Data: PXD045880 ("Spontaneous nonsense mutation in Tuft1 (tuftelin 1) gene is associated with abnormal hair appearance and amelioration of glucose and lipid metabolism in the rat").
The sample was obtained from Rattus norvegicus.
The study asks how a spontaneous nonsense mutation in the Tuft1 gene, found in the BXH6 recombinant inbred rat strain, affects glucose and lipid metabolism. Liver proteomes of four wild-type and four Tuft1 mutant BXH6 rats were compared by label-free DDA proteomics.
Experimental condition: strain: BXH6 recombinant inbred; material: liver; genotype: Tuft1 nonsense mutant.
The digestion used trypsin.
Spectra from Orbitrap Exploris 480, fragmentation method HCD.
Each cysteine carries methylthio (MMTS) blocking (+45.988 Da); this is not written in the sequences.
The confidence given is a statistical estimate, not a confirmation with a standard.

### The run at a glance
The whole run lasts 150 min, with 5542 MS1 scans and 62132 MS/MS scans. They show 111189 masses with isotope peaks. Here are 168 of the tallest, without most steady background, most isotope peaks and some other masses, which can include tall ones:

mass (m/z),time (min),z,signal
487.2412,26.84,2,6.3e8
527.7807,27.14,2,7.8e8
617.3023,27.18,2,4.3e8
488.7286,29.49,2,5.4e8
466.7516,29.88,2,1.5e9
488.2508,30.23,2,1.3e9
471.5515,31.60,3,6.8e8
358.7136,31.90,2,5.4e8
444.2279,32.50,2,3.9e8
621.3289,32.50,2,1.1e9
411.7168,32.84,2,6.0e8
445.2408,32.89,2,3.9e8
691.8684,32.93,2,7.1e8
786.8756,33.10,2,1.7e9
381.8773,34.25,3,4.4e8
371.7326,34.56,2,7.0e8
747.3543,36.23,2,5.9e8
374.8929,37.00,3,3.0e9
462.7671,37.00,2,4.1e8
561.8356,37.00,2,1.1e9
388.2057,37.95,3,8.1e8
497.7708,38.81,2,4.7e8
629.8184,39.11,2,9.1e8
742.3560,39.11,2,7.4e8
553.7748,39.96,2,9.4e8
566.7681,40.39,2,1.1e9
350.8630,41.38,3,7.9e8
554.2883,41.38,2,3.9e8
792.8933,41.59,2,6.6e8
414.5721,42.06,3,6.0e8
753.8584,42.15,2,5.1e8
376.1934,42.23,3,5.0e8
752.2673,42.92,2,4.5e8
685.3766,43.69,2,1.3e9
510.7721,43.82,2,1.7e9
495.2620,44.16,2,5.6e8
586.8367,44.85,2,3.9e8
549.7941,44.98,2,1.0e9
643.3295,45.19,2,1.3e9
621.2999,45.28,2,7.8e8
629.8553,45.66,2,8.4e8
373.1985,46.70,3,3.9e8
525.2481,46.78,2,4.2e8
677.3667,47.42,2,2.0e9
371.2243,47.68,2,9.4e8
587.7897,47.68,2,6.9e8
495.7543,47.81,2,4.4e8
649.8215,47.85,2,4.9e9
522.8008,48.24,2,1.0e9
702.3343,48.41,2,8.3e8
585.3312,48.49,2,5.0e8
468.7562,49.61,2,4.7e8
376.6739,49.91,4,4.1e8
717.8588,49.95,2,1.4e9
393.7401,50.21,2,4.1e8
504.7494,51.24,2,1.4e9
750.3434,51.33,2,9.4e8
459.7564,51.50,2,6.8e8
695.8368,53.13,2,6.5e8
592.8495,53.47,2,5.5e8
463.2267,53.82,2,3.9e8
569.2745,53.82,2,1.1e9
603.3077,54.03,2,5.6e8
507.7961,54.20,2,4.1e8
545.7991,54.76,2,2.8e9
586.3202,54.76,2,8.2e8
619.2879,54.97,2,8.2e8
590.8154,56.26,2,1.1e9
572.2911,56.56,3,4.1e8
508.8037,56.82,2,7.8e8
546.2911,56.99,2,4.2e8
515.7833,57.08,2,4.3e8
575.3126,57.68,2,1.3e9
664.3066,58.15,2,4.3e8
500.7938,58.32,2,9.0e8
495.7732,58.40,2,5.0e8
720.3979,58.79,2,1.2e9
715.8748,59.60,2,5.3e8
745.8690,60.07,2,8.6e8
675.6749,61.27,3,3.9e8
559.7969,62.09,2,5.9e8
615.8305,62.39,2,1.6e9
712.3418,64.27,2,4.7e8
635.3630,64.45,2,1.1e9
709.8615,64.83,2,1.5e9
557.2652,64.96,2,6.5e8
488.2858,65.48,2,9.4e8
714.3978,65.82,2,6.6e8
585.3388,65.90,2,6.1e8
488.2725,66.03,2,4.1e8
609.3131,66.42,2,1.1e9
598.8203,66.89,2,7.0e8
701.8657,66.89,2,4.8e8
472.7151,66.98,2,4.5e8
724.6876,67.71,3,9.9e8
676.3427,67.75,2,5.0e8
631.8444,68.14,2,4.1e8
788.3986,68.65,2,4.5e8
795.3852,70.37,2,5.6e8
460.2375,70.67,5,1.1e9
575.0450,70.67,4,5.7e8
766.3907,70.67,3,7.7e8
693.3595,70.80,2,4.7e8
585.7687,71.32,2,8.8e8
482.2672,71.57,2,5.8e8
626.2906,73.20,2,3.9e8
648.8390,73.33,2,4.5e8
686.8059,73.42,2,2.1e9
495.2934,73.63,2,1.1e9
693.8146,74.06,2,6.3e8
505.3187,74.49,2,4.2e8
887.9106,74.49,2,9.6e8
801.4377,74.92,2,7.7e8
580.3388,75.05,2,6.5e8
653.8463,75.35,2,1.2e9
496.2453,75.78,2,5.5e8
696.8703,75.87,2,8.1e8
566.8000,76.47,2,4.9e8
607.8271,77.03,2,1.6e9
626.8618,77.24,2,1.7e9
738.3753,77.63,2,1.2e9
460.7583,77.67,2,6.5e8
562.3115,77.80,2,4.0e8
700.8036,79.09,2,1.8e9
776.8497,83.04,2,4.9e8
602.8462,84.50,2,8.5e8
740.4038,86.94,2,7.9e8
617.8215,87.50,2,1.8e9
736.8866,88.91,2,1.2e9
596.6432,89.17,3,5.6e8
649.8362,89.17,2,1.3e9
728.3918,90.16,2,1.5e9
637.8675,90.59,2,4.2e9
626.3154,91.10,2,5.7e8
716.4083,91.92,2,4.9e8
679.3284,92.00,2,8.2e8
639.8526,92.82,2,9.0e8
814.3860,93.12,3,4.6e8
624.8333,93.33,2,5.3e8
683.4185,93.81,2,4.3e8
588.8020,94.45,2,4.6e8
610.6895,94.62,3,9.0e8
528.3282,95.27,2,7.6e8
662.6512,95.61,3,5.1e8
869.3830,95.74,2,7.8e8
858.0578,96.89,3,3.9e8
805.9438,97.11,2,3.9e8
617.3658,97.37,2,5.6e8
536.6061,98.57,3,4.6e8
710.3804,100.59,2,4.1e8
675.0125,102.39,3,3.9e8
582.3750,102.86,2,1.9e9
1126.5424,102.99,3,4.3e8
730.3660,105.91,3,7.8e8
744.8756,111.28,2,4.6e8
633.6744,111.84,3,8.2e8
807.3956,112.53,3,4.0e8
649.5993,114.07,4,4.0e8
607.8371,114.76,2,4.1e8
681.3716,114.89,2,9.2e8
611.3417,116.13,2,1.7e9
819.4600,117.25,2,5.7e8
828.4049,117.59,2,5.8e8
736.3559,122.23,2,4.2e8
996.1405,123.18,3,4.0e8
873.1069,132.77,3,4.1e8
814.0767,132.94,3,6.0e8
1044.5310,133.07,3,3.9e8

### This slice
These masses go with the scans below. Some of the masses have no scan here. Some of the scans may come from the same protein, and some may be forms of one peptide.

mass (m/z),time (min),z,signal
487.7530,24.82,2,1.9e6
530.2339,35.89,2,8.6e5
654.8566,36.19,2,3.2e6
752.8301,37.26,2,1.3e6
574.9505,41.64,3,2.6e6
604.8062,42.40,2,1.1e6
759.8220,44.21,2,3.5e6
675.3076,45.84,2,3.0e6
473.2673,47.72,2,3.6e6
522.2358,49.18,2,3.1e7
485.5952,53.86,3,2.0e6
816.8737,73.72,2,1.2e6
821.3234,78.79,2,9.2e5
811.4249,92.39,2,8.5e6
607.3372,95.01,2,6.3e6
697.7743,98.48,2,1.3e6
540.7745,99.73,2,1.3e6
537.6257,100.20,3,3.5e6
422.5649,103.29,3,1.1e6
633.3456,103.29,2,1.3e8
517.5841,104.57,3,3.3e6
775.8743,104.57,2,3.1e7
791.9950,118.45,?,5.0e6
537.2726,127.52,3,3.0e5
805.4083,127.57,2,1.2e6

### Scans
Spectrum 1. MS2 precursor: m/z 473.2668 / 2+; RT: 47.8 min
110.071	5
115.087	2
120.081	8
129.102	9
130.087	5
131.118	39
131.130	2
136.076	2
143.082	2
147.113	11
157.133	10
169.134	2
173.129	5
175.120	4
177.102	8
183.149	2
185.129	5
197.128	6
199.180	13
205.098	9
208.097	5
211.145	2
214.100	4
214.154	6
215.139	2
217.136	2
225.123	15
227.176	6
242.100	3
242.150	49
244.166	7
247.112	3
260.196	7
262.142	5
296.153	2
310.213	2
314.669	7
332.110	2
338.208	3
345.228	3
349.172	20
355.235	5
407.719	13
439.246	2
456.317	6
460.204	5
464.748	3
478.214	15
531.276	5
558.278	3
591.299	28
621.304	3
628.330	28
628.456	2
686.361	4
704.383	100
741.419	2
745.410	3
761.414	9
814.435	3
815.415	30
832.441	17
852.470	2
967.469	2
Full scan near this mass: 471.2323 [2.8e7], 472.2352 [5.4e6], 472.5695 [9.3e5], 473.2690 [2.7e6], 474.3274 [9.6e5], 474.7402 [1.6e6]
Candidate peptides:
1. LQLLESDK [firm, 99%]
Protein: Poly [ADP-ribose] polymerase 1 (Parp1, P27008)
Assignments:
y(6)	704.383
b(2)	242.150
y(7)-NH3	815.415
y(5)	591.299
y(3)	349.172
y(7)	832.441
y(4)	478.214
b(2)-NH3	225.123
internal LL-CO	199.180
y(7)-H2O++	407.719
y(1)	147.113
y(1)-H2O	129.102
internal LL	227.176
a(2)	214.154
y(2)	262.142
y(1)-NH3	130.087
y(4)-H2O	460.204
b(3)	355.235
y(7)-H2O	814.435
b(3)-NH3	338.208
parent-NH3++	464.748
y(5)++	296.153
internal ESD	332.110

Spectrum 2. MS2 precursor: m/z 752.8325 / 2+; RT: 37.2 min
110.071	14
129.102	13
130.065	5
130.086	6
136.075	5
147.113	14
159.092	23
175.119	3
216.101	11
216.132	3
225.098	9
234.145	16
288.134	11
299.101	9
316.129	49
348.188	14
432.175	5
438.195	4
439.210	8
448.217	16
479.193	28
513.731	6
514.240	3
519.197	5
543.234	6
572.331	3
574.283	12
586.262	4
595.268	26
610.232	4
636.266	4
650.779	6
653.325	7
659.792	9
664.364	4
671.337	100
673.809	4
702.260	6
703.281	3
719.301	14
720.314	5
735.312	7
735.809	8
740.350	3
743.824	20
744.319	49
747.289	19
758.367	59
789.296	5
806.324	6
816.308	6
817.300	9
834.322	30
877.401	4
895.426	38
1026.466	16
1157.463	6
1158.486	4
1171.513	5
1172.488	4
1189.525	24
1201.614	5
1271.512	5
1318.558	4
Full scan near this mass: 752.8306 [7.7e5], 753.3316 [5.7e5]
Candidate peptides:
1. WEYMHSPPENSK [firm, 99%]
Protein: Oxygen-dependent coproporphyrinogen-III oxidase, mitochondrial (Cpox, Q3B7D0)
Assignments:
y(6)	671.337
y(7)	758.367
parent-NH3++	744.319
b(2)	316.129
y(8)	895.426
b(6)	834.322
b(3)	479.193
y(10)++	595.268
y(10)	1189.525
immonium W	159.092
parent-H2O++	743.824
b(5)	747.289
y(2)	234.145
y(8)++	448.217
y(9)	1026.466
immonium H	110.071
y(1)	147.113
a(5)	719.301
y(3)	348.188
y(1)-H2O	129.102
y(5)	574.283
a(2)	288.134
y(11)++	659.792
internal HS	225.098
y(8)-H2O++	439.210
y(6)-H2O	653.325
b(6)-H2O	816.308
a(6)	806.324
y(9)++	513.731
b(9)	1157.463
y(11)-H2O++	650.779
y(1)-NH3	130.086
y(10)-H2O	1171.513
immonium Y	136.075
b(10)	1271.512
y(10)-H2O++	586.262
y(11)	1318.558
b(4)	610.232
internal PPEN	438.195
b(10)++	636.266
y(7)-H2O	740.350
y(2)-H2O	216.132

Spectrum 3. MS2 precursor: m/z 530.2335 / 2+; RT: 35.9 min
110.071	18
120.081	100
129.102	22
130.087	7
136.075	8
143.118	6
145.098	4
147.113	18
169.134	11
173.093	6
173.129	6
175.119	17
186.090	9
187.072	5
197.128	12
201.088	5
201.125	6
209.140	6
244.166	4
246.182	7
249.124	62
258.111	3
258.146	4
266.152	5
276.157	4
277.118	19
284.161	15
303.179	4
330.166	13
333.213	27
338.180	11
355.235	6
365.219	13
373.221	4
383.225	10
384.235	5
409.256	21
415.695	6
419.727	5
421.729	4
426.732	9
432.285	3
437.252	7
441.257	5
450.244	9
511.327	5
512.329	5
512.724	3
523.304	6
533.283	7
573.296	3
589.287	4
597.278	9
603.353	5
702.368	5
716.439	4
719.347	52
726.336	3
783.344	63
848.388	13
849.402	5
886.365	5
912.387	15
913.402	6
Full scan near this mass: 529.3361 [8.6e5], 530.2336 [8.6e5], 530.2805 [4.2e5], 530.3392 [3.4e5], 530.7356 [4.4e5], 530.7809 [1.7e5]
Candidate peptides:
1. FEGEM[Oxidation]FQR [firm, 99%]
Protein: Kynurenine/alpha-aminoadipate aminotransferase, mitochondrial (Aadat, Q64602)
Assignments:
immonium F	120.081
y(6)	783.344
a(2)	249.124
y(6)-CH4SO	719.347
b(2)	277.118
y(1)	175.119
y(7)	912.387
y(7)-CH4SO	848.388
y(4)	597.278
y(3)	450.244
y(4)-CH4SO	533.283
y(2)	303.179

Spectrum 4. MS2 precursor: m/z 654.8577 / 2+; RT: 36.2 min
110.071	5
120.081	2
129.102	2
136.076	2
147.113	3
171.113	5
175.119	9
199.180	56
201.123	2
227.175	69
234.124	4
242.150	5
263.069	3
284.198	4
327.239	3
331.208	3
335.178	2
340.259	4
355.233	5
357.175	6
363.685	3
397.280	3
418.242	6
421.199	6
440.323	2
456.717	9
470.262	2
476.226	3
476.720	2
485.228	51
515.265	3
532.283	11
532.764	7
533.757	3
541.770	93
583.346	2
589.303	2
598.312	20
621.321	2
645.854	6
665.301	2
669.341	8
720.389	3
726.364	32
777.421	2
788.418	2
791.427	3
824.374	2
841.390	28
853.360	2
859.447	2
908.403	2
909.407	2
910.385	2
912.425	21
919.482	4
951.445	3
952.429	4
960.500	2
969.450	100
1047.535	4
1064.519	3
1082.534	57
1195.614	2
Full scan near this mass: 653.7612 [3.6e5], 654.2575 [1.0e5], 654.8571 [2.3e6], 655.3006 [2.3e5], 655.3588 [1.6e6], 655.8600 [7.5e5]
Candidate peptides:
1. LLIGADGHNSGVR [firm, 99%]
Protein: Ubiquinone biosynthesis monooxygenase COQ6, mitochondrial (Coq6, Q68FU7)
Assignments:
y(10)	969.450
y(11)++	541.770
b(2)	227.175
y(11)	1082.534
a(2)	199.180
y(10)++	485.228
y(7)	726.364
y(8)	841.390
y(9)	912.425
y(12)++	598.312
y(5)	532.283
y(9)++	456.717
y(1)	175.119
y(6)	669.341
y(11)-H2O++	532.764
parent-H2O++	645.854
y(8)++	421.199
internal IGAD	357.175
y(4)	418.242
internal IGA	242.150
internal LIGA	355.233
immonium H	110.071
internal IG	171.113
y(10)-NH3	952.429
b(3)	340.259
internal LIG	284.198
y(7)++	363.685
b(4)	397.280
y(10)-H2O	951.445
y(10)-H2O++	476.226
y(11)-H2O	1064.519
y(3)	331.208
y(12)-H2O++	589.303
y(12)	1195.614
y(6)++	335.178
b(8)	777.421
b(6)	583.346
Probably mixed in: M[Oxidation]DSTANEVEAVK (2+), giving y(1) 147.113, b(2) 263.069, y(7) 788.418, y(8) 859.447, y(9) 960.500, y(10) 1047.535

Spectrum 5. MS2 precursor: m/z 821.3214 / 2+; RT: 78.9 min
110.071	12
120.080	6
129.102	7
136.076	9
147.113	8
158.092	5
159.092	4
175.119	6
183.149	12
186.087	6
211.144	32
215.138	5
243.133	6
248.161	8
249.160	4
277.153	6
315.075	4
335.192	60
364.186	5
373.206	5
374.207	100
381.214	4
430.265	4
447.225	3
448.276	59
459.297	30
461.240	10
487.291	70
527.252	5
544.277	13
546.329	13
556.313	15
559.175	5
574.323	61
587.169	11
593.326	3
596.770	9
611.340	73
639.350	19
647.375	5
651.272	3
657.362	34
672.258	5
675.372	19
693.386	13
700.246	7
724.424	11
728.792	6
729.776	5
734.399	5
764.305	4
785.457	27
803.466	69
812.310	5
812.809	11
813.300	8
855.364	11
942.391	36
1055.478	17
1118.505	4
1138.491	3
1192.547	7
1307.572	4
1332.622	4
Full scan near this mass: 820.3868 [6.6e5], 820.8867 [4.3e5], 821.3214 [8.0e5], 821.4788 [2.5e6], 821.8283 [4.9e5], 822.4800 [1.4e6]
Candidate peptides:
1. NACDHLSGFNVCNR [firm, 99%]
Protein: Splicing factor 3B, subunit 6 (Sf3b6, M0R835)
Assignments:
y(8)	942.391
y(9)	1055.478
immonium H	110.071
parent-NH3++	812.809
y(7)	855.364
b(5)	587.169
y(10)++	596.770
b(6)	700.246
y(10)	1192.547
immonium F	120.080
y(1)	175.119
b(2)	186.087
y(12)++	728.792
parent-H2O++	812.310
a(5)	559.175
a(2)	158.092
a(6)	672.258
y(13)++	764.305
y(11)	1307.572
y(5)	651.272

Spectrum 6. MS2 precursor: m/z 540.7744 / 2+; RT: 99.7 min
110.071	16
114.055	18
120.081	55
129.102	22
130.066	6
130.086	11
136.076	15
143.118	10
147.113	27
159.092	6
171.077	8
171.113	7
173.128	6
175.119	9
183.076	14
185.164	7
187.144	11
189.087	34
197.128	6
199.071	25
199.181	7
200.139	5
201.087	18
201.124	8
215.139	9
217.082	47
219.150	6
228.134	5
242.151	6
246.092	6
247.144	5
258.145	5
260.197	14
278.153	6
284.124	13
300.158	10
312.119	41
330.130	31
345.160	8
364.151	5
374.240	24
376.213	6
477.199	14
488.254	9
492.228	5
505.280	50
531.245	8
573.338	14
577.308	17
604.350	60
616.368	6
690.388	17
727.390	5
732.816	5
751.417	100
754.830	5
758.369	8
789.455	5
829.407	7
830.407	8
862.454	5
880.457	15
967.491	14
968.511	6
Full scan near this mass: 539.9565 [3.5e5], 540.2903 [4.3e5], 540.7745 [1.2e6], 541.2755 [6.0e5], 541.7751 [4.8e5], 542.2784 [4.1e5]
Candidate peptides:
1. [Acetyl]-ASEFVMNLK [firm, 99%]
Protein: Similar to 9230105E10Rik protein (Trim5, F7FKX1)
Assignments:
y(6)	751.417
y(5)	604.350
immonium F	120.081
y(4)	505.280
internal SE	217.082
b(3)-H2O	312.119
internal SE-CO	189.087
b(3)	330.130
y(1)	147.113
internal SE-H2O	199.071
y(3)	374.240
y(1)-H2O	129.102
b(2)	201.087
b(1)	114.055
y(7)	880.457
b(4)	477.199
b(2)-H2O	183.076
y(8)	967.491
y(2)	260.197
y(1)-NH3	130.086
y(4)-NH3	488.254
internal VMN	345.160
internal FV-CO	219.150
internal MN	246.092
y(6)++	376.213
internal FV	247.144
internal NL	228.134
y(7)-H2O	862.454
internal NL-CO	200.139
internal SEF	364.151
internal FVMN	492.228

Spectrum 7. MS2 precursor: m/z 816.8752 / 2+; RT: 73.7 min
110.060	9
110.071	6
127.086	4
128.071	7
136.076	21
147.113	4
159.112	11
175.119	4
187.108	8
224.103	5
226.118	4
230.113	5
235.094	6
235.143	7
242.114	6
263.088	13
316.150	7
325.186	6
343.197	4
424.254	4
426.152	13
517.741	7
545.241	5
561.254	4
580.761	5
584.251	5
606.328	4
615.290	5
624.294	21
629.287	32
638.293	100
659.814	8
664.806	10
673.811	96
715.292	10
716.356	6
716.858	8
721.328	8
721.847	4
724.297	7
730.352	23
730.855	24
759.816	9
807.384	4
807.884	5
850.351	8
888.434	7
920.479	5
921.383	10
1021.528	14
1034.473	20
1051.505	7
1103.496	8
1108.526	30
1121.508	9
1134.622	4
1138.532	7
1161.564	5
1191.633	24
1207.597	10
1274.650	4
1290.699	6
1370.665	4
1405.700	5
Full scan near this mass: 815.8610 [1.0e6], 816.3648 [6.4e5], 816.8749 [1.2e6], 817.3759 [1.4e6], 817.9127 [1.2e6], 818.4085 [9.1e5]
Candidate peptides:
1. LCYVGYNIEQEQK [firm, 99%]
Protein: Actin-related protein 2 (Actr2, Q5M7U6)
Assignments:
y(9)	1108.526
immonium Y	136.076
y(8)-NH3	1034.473
b(2)	263.088
b(3)	426.152
y(10)	1207.597
y(7)	888.434
y(8)	1051.505
y(8)-NH3++	517.741
a(2)	235.094
y(11)	1370.665
y(1)	147.113
Probably mixed in: GALTVGITNTVGSSISR (2+), giving y(1) 175.119, b(4) 343.197, y(9) 920.479, y(10) 1021.528, y(12) 1191.633, y(13) 1290.699

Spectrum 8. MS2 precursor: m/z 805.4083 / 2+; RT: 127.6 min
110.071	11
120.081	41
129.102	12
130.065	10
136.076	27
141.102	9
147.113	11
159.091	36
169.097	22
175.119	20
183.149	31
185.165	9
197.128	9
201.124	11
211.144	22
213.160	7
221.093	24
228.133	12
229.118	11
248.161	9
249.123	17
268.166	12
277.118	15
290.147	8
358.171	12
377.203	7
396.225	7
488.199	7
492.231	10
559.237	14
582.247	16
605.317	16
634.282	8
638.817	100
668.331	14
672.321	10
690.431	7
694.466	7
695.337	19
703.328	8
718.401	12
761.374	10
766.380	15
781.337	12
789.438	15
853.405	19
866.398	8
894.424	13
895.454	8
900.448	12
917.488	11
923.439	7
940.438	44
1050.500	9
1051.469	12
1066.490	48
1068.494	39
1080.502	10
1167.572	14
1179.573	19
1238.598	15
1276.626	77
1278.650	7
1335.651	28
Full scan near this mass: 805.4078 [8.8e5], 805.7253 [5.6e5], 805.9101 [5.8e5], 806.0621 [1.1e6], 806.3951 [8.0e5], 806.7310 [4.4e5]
Candidate peptides:
1. YGIPLCQAILDETK [firm, 99%]
Protein: Annexin A1 (Anxa1, P07150)
Assignments:
y(11)++	638.817
y(11)	1276.626
y(9)	1066.490
immonium Y	136.076
b(2)	221.093
y(10)	1179.573
y(5)	605.317
y(7)	789.438
internal PLCQA	559.237
y(1)-H2O	129.102
internal GIP	268.166
y(6)	718.401
y(1)	147.113
y(8)	917.488
y(4)	492.231
internal PLCQAI	672.321
y(2)	248.161
internal PLCQ	488.199
y(3)	377.203

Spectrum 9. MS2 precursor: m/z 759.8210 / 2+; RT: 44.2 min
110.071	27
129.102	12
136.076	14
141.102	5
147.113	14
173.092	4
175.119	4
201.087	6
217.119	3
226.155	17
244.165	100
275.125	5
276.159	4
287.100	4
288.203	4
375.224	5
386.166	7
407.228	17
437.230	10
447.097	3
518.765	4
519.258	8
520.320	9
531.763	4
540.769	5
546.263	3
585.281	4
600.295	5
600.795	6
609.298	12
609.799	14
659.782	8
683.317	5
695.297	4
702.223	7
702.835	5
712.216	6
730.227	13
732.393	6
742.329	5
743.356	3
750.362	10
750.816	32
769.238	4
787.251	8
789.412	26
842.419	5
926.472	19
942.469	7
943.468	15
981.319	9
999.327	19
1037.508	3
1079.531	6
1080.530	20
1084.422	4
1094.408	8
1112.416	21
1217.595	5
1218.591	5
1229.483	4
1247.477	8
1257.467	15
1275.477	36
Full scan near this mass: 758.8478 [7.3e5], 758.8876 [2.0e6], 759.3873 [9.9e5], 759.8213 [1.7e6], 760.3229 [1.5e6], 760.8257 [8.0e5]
Candidate peptides:
1. EACDQHGPDIYPK [firm, 99%]
Protein: Oxygen-dependent coproporphyrinogen-III oxidase, mitochondrial (Cpox, Q3B7D0)
Assignments:
y(2)	244.165
b(11)	1275.477
parent-H2O++	750.816
immonium H	110.071
y(7)	789.412
b(10)	1112.416
b(9)	999.327
y(8)	926.472
y(2)-H2O	226.155
y(3)	407.228
b(11)-H2O	1257.467
y(1)	147.113
immonium Y	136.076
b(6)	730.227
y(1)-H2O	129.102
b(9)-H2O	981.319
y(9)-NH3++	519.258
b(7)	787.251
a(11)	1247.477
b(10)-H2O	1094.408
y(11)++	659.782
b(6)-H2O	712.216
y(6)	732.393
b(2)	201.087
a(2)	173.092
y(12)++	695.297
y(10)++	585.281
y(9)-H2O++	518.765
a(10)	1084.422
b(7)-H2O	769.238
y(9)-NH3	1037.508
b(4)-H2O	447.097

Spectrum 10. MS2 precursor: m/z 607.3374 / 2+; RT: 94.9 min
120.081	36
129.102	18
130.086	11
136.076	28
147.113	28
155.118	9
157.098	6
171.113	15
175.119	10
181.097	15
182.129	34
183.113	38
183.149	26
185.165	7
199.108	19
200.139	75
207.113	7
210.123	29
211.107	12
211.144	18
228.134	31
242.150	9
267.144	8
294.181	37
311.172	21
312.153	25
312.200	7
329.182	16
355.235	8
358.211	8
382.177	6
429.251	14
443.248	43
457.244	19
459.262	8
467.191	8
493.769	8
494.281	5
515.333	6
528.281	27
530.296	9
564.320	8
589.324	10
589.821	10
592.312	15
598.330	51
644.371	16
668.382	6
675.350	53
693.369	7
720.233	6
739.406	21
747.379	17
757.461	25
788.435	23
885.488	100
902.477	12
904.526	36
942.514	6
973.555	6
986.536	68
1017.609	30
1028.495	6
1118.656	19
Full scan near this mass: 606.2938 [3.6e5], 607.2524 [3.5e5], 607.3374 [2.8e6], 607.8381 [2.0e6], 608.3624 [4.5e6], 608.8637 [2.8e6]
Candidate peptides:
1. QVTPLFAYFK [firm, 99%]
Protein: Aminopeptidase N (Anpep, P15684)
Assignments:
y(7)	885.488
a(2)	200.139
y(8)	986.536
y(5)	675.350
parent-H2O++	598.330
y(7)++	443.248
y(2)	294.181
immonium F	120.081
b(2)	228.134
b(2)-H2O	210.123
y(1)	147.113
immonium Y	136.076
y(4)	528.281
internal PL-CO	183.149
b(3)-NH3	312.153
y(6)	788.435
b(3)-H2O	311.172
y(3)	457.244
internal TP	199.108
internal PL	211.144
y(1)-H2O	129.102
b(3)	329.182
internal TP-CO	171.113
internal PLFAY	592.312
internal TP-H2O	181.097
internal PLFA	429.251
b(8)-H2O	902.477
b(2)-NH3	211.107
y(1)-NH3	130.086
y(8)++	493.769
internal TPLF	459.262
internal PLF	358.211
internal FAY	382.177
b(6)-H2O	668.382

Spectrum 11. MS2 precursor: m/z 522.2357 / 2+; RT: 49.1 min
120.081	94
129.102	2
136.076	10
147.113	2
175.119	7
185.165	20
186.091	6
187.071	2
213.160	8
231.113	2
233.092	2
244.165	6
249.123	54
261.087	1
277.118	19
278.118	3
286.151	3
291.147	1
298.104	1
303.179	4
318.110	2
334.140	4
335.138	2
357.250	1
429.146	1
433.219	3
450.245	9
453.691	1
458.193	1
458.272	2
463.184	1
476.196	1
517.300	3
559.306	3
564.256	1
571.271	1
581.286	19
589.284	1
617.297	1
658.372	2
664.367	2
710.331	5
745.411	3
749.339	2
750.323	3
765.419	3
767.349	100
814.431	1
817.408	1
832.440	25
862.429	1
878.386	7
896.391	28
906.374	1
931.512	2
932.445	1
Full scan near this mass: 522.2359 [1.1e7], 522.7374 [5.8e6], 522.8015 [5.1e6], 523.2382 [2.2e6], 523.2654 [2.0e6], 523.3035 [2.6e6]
Against scan 3, the neutral mass is about 16.00 Da lighter. Recurring here: that scan's b(2), y(1), y(2) and y(3). Moved by the same mass: that scan's y(4) to 581.286, y(6) to 767.349, y(7) to 896.391.
Candidate peptides:
1. FEGEMFQR [firm, 99%]
Protein: Kynurenine/alpha-aminoadipate aminotransferase, mitochondrial (Aadat, Q64602)
Assignments:
y(6)	767.349
immonium F	120.081
a(2)	249.123
y(7)	896.391
b(2)	277.118
y(4)	581.286
y(3)	450.245
y(7)-H2O	878.386
y(1)	175.119
y(5)	710.331
b(3)	334.140
y(2)	303.179
y(6)-NH3	750.323
y(2)-NH3	286.151
y(3)-NH3	433.219
y(6)-H2O	749.339
internal GEM	318.110
internal EG	187.071
y(4)-NH3	564.256
b(4)	463.184
y(4)++	291.147
Probably mixed in: LVSSVSDLPK (2+), giving y(1) 147.113, b(2) 213.160, y(2) 244.165, y(3) 357.250, y(5) 559.306, y(6) 658.372, y(7) 745.411, y(8) 832.440, y(9) 931.512

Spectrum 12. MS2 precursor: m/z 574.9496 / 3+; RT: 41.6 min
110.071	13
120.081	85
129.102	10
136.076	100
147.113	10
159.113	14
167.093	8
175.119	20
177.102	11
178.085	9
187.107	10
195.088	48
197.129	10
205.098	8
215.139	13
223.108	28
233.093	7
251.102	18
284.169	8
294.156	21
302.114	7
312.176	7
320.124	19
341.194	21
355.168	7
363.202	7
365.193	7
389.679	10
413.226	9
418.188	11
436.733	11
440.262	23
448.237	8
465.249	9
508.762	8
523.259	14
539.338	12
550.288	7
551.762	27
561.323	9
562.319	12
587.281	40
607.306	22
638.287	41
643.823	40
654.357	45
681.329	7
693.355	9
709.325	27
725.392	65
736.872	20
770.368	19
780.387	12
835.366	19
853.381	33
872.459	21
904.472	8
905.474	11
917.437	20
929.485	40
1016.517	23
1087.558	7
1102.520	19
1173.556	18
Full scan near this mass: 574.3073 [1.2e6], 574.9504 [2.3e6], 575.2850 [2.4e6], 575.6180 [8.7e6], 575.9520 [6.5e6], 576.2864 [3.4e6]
Candidate peptides:
1. YSSVIAGQFYGHTHR [firm, 99%]
Protein: Cyclic GMP-AMP phosphodiesterase SMPDL3A (Smpdl3a, Q641Z7)
Assignments:
immonium Y	136.076
immonium F	120.081
internal GH	195.088
y(10)++	587.281
y(11)++	643.823
a(2)	223.108
y(9)++	551.762
y(5)	607.306
y(7)	917.437
y(1)	175.119
y(13)++	736.872
y(9)	1102.520
y(6)	770.368
b(3)-H2O	320.124
b(2)	251.102
b(11)	1173.556
internal SV-CO	159.113
immonium H	110.071
y(14)++	780.387
internal SV	187.107
y(3)	413.226
y(12)++	693.355
internal GH-CO	167.093
b(5)	550.288
y(2)	312.176
b(2)-H2O	233.093

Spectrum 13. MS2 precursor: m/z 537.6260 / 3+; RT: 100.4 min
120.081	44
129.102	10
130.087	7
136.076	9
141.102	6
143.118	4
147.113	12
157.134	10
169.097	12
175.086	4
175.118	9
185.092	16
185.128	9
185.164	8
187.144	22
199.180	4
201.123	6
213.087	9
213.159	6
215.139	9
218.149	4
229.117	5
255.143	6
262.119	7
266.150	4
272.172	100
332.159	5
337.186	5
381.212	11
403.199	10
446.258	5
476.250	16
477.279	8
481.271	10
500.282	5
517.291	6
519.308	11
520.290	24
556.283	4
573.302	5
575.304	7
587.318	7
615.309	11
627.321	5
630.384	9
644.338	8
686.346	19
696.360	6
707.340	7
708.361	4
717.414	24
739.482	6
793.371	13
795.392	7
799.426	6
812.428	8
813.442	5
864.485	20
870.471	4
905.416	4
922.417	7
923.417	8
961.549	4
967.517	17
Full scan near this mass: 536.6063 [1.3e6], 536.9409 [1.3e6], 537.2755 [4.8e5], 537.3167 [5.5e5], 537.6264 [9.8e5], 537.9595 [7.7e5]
Candidate peptides:
1. TLFNPAPAIADLDPR [firm, 99%]
Protein: Ribokinase (Rbks, A6HA35)
Assignments:
y(2)	272.172
immonium F	120.081
a(2)	187.144
y(6)	686.346
y(9)	967.517
b(4)	476.250
internal DP-CO	185.092
internal PA	169.097
y(5)	615.309
b(2)	215.139
internal DP	213.087
y(1)	175.118
b(6)	644.338
b(8)	812.428
internal FN	262.119
y(2)-NH3	255.143
y(7)	799.426
internal PA-CO	141.102
internal DL-CO	201.123
internal DL	229.117
b(5)	573.302
y(4)	500.282
internal PAPA	337.186
y(8)	870.471
internal PAP	266.150
Probably mixed in: IAPSFAVESMEDALK (3+), giving y(1) 147.113, b(2) 185.128, y(4) 446.258, y(5) 575.304, b(6) 587.318, y(7) 793.371, y(8) 922.417

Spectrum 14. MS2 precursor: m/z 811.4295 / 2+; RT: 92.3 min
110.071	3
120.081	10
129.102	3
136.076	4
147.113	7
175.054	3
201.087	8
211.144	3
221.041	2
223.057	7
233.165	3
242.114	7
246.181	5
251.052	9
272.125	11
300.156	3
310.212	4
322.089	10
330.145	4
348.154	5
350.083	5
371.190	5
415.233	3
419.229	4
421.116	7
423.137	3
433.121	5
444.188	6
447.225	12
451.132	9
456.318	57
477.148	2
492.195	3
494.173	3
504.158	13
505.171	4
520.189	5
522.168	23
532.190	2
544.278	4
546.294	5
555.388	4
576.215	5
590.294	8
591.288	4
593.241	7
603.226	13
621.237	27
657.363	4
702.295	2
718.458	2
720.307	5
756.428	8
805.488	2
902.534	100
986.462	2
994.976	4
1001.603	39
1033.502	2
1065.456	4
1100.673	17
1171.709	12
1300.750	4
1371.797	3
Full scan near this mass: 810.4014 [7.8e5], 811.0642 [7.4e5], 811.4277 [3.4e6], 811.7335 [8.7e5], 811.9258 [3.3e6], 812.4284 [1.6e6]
Candidate peptides:
1. TCAEAVVPSYVPIVK [good, 90%]
Protein: Oxygen-dependent coproporphyrinogen-III oxidase, mitochondrial (Cpox, Q3B7D0)
Assignments:
y(8)	902.534
y(4)	456.318
y(9)	1001.603
b(6)	621.237
b(5)	522.168
y(10)	1100.673
b(5)-H2O	504.158
b(6)-H2O	603.226
internal VPSY	447.225
y(11)	1171.709
internal AEA	272.125
b(3)	322.089
b(2)	251.052
b(4)	451.132
internal AE	201.087
a(2)	223.057
a(6)	593.241
y(1)	147.113
internal PSY	348.154
y(2)	246.181
b(4)-H2O	433.121
b(7)	720.307
internal AEAV	371.190
internal CAE	350.083
internal PSYVP	544.278
internal PSYVPI	657.363
y(5)	555.388
immonium Y	136.076
internal PSY-H2O	330.145
internal VPI	310.212
y(12)	1300.750
internal PI	211.144
a(5)	494.173
y(13)	1371.797
y(1)-H2O	129.102
internal EAV	300.156
a(4)	423.137
y(7)	805.488
b(7)-H2O	702.295
internal CA	221.041

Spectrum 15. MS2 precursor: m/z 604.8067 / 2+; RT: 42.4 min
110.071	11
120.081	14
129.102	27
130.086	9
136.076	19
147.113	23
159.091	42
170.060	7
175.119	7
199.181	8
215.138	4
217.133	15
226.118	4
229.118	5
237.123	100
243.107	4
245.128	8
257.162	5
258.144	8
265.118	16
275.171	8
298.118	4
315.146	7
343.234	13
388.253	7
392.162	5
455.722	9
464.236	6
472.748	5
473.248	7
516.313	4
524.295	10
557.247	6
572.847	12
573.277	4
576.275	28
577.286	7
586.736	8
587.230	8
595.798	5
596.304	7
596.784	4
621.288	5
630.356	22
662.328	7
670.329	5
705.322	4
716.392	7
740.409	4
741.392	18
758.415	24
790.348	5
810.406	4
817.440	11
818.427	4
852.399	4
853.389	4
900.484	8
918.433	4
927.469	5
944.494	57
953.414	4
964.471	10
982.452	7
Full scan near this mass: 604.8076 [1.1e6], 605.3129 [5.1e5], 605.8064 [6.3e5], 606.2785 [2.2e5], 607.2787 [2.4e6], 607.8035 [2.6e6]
Candidate peptides:
1. TYWQNQIQK [firm, 99%]
Protein: Similar to 9230105E10Rik protein (Trim5, F7FKX1)
Assignments:
a(2)	237.123
y(7)	944.494
immonium W	159.091
y(1)-H2O	129.102
y(6)	758.415
y(1)	147.113
y(5)	630.356
immonium Y	136.076
y(6)-NH3	741.392
b(2)	265.118
y(1)-NH3	130.086
y(2)-NH3	258.144
y(2)	275.171
internal WQ	315.146
y(3)	388.253
y(7)-NH3++	464.236
internal WQNQ	557.247
y(7)-NH3	927.469
y(2)-H2O	257.162
y(7)++	472.748
parent-H2O++	595.798
y(4)	516.313
internal QN	243.107

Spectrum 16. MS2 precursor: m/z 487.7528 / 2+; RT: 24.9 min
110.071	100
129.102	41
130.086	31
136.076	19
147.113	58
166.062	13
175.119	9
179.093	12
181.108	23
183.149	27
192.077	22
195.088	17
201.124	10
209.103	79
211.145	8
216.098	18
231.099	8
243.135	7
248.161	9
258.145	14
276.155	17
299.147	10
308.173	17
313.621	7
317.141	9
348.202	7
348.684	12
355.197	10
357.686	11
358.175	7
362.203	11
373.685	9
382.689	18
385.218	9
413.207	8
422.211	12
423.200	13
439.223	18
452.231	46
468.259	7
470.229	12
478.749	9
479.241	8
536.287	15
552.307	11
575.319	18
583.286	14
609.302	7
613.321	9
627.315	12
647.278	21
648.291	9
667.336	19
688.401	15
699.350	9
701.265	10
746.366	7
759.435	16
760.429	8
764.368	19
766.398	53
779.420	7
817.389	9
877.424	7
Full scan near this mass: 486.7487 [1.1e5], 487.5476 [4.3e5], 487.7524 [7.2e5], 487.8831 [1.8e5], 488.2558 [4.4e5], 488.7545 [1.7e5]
Candidate peptides:
1. AHVDIYEK [firm, 99%]
Protein: NADPH:adrenodoxin oxidoreductase, mitochondrial (Fdxr, P56522)
Assignments:
immonium H	110.071
b(2)	209.103
y(1)	147.113
y(6)	766.398
y(7)++	452.231
y(1)-H2O	129.102
y(1)-NH3	130.086
a(2)	181.108
y(5)	667.336
immonium Y	136.076
y(3)	439.223
y(2)	276.155
b(3)	308.173
b(5)	536.287
y(2)-H2O	258.145
b(4)	423.200
y(4)	552.307
parent-H2O++	478.749
b(6)	699.350
parent-NH3++	479.241

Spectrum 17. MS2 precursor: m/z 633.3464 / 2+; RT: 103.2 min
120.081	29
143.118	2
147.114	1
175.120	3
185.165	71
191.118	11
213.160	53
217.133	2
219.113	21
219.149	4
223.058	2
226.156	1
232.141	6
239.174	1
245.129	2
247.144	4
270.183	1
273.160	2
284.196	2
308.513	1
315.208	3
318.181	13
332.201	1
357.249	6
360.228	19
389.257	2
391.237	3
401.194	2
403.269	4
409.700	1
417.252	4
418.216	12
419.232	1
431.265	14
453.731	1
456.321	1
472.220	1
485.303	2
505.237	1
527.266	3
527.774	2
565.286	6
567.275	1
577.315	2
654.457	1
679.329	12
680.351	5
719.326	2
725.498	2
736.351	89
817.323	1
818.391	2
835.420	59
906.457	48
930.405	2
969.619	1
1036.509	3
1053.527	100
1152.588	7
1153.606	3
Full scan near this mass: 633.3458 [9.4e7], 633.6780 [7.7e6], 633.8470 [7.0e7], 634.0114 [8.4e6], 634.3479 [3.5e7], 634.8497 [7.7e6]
Candidate peptides:
1. IVFAVGNFWGR [firm, 99%]
Protein: Ornithine aminotransferase, mitochondrial (Oat, P04182)
Assignments:
y(9)	1053.527
y(6)	736.351
a(2)	185.165
y(7)	835.420
b(2)	213.160
y(8)	906.457
immonium F	120.081
internal FA	219.113
b(3)	360.228
b(4)	431.265
internal VFA	318.181
y(3)	418.216
y(5)	679.329
internal FA-CO	191.118
y(10)	1152.588
y(2)	232.141
y(4)	565.286
a(4)	403.269
internal VF	247.144
internal VFAV	417.252
internal VF-CO	219.149
y(1)	175.120
y(9)++	527.266
y(9)-NH3	1036.509
y(3)-NH3	401.194
y(6)-NH3	719.326
y(7)-NH3	818.391
y(8)++	453.731
y(7)-NH3++	409.700

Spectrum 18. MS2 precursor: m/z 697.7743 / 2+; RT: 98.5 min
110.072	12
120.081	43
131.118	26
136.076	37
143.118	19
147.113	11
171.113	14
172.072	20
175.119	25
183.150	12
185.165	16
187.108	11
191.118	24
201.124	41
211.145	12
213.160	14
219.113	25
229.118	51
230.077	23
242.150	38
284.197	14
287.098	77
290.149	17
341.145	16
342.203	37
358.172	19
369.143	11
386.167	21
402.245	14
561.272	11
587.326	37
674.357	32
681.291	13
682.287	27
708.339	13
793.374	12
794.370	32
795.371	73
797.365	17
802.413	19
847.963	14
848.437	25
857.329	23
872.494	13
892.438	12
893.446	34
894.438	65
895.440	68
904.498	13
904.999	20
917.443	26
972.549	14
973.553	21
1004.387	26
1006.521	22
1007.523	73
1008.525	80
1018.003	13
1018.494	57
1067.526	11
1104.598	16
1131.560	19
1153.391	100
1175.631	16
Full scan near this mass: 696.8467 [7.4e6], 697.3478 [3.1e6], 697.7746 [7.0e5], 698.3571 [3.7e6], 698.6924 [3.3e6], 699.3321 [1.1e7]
Candidate peptides:
1. IQCFCFEEQR [firm, 99%]
Protein: Cytochrome c oxidase copper chaperone COX11 (Cox11, D3ZNJ0)
Assignments:
y(8)	1153.391
immonium F	120.081
b(2)	242.150
y(7)	1004.387
y(1)	175.119
y(6)	857.329
Probably mixed in: DLLVTGAYEITDQSGGAGGLR (3+), giving b(2) 229.118, b(3) 342.203, y(4) 402.245, y(7) 587.326, y(8) 674.357, y(9) 802.413, y(10) 917.443, y(11) 1018.494

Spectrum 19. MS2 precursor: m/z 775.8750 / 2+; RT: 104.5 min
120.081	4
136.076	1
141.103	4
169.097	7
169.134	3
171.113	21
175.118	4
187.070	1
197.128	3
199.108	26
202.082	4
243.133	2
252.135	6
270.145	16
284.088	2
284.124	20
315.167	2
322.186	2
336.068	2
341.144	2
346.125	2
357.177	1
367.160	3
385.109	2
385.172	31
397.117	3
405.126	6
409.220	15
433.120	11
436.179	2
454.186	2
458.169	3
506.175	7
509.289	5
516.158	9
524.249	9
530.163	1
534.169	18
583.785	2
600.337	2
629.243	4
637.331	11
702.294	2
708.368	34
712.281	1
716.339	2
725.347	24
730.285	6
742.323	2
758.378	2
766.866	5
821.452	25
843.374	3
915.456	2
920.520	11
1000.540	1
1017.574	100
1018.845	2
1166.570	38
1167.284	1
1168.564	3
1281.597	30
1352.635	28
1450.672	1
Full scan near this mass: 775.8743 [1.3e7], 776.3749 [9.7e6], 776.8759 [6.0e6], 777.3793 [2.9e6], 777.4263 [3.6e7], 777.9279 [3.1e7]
Candidate peptides:
1. TPADCPVIAIDSFR [firm, 99%]
Protein: Endoplasmic reticulum resident protein 44 (Erp44, A6KJF6)
Assignments:
y(9)	1017.574
y(10)	1166.570
y(6)	708.368
b(4)	385.172
y(11)	1281.597
y(12)	1352.635
b(2)	199.108
y(7)	821.452
y(13)++	725.347
a(2)	171.113
internal PAD	284.124
b(5)	534.169
b(3)	270.145
y(3)	409.220
y(5)	637.331
y(8)	920.520
internal PADC	433.120
b(5)-H2O	516.158
y(4)	524.249
a(5)	506.175
internal PA	169.097
b(7)	730.285
b(3)-H2O	252.135
parent-H2O++	766.866
y(9)++	509.289
immonium F	120.081
y(1)	175.118
internal PA-CO	141.103
internal PADCPV	629.243
internal PV	197.128
b(8)	843.374
internal PV-CO	169.134
b(4)-H2O	367.160
internal CPV	346.125
a(7)	702.294
y(13)-H2O++	716.339
y(2)	322.186
internal ADC	336.068
y(10)++	583.785
y(9)-NH3	1000.540
b(7)-H2O	712.281
a(4)	357.177
internal AD	187.070

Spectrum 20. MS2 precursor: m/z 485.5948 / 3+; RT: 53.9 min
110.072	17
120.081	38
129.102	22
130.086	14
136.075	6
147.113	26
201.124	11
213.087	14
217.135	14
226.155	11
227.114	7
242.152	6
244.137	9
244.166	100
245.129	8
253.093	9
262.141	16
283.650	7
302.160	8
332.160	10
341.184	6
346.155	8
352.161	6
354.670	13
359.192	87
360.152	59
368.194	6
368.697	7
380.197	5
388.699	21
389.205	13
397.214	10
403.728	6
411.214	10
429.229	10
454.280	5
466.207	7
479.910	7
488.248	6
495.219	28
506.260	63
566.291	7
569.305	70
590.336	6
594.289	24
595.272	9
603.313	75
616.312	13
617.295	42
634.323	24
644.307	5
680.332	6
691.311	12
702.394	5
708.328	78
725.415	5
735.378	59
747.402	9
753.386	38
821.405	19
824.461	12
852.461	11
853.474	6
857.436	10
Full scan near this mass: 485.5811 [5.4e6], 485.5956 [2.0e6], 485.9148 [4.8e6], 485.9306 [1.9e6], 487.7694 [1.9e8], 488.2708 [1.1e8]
Candidate peptides:
1. SRPIDPSVPFDPK [firm, 99%]
Protein: NADPH:adrenodoxin oxidoreductase, mitochondrial (Fdxr, P56522)
Assignments:
y(2)	244.166
y(3)	359.192
y(5)	603.313
b(5)	569.305
y(4)	506.260
b(7)-H2O	735.378
immonium F	120.081
b(7)	753.386
y(1)	147.113
y(1)-H2O	129.102
internal DP	213.087
internal PF-CO	217.135
y(1)-NH3	130.086
a(8)	824.461
b(8)	852.461
y(2)-H2O	226.155
b(2)	244.137
internal PF	245.129
y(5)++	302.160
b(2)-NH3	227.114
parent-NH3+++	479.910
b(7)-H2O++	368.194
y(3)-H2O	341.184
y(4)-H2O	488.248
b(4)	454.280

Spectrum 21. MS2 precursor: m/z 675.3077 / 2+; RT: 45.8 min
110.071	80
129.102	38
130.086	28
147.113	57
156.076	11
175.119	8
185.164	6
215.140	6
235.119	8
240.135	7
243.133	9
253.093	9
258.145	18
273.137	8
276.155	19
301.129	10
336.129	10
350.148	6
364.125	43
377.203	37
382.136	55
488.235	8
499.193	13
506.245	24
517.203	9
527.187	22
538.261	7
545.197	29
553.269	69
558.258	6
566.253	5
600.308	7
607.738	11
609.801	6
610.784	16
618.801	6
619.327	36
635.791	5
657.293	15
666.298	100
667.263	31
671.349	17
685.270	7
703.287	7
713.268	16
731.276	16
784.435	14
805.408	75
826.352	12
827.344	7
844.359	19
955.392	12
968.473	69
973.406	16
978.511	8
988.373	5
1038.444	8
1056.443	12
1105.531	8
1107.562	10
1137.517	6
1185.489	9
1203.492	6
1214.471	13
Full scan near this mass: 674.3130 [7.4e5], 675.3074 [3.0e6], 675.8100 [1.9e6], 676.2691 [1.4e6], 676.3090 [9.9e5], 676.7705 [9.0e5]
Candidate peptides:
1. EDHYWLETEK [firm, 99%]
Protein: Aminopeptidase N (Anpep, P15684)
Assignments:
parent-H2O++	666.298
immonium H	110.071
y(6)	805.408
y(7)	968.473
y(8)++	553.269
y(1)	147.113
b(3)	382.136
b(3)-H2O	364.125
y(1)-H2O	129.102
y(3)	377.203
y(5)	619.327
b(4)	545.197
y(1)-NH3	130.086
y(4)	506.245
b(4)-H2O	527.187
y(2)	276.155
b(6)	844.359
y(2)-H2O	258.145
b(7)	973.406
y(9)++	610.784
b(5)	731.276
b(5)-H2O	713.268
b(7)-H2O	955.392
b(6)-H2O	826.352
b(8)-H2O	1056.443
internal HY	301.129
a(4)	517.203
internal DH	253.093
internal LE	243.133
b(9)-H2O	1185.489
y(4)-H2O	488.235
y(8)	1105.531
internal HY-CO	273.137
a(5)	703.287
internal LE-CO	215.140
b(9)	1203.492
internal YW	350.148

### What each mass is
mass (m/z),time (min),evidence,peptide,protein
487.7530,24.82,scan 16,AHVDIYEK,Fdxr
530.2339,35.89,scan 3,FEGEM[Oxidation]FQR,Aadat
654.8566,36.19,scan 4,LLIGADGHNSGVR,Coq6
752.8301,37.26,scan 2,WEYMHSPPENSK,Cpox
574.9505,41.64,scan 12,YSSVIAGQFYGHTHR,Smpdl3a
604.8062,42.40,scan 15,TYWQNQIQK,Trim5
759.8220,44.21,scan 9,EACDQHGPDIYPK,Cpox
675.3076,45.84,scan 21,EDHYWLETEK,Anpep
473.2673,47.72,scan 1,LQLLESDK,Parp1
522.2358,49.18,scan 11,FEGEMFQR,Aadat
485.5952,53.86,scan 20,SRPIDPSVPFDPK,Fdxr
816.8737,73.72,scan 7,LCYVGYNIEQEQK,Actr2
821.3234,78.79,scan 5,NACDHLSGFNVCNR,Sf3b6
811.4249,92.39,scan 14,TCAEAVVPSYVPIVK,Cpox
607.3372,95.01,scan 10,QVTPLFAYFK,Anpep
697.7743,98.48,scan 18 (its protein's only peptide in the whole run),IQCFCFEEQR,Cox11 (rests on one peptide)
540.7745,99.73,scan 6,[Acetyl]-ASEFVMNLK,Trim5
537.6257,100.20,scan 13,TLFNPAPAIADLDPR,Rbks
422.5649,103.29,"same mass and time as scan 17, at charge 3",IVFAVGNFWGR,Oat
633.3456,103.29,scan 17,IVFAVGNFWGR,Oat
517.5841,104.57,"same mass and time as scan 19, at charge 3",TPADCPVIAIDSFR,Erp44
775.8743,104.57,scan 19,TPADCPVIAIDSFR,Erp44
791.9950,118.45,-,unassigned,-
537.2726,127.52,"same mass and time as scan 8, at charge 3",YGIPLCQAILDETK,Anxa1
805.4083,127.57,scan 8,YGIPLCQAILDETK,Anxa1

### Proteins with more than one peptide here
- Scans 2, 9 and 14: 3 peptides of Oxygen-dependent coproporphyrinogen-III oxidase, mitochondrial (Cpox, Q3B7D0). These scans cover residues 291-303, 345-359 and 416-427 of its 443 residues.
- Scans 6 and 15: 2 peptides of Similar to 9230105E10Rik protein (Trim5, F7FKX1). These scans cover residues 2-10 and 169-177 of its 511 residues.
- Scans 10 and 21: 2 peptides of Aminopeptidase N (Anpep, P15684). These scans cover residues 596-605 and 724-733 of its 965 residues.
- Scans 16 and 20: 2 peptides of NADPH:adrenodoxin oxidoreductase, mitochondrial (Fdxr, P56522). These scans cover residues 66-73 and 367-379 of its 494 residues.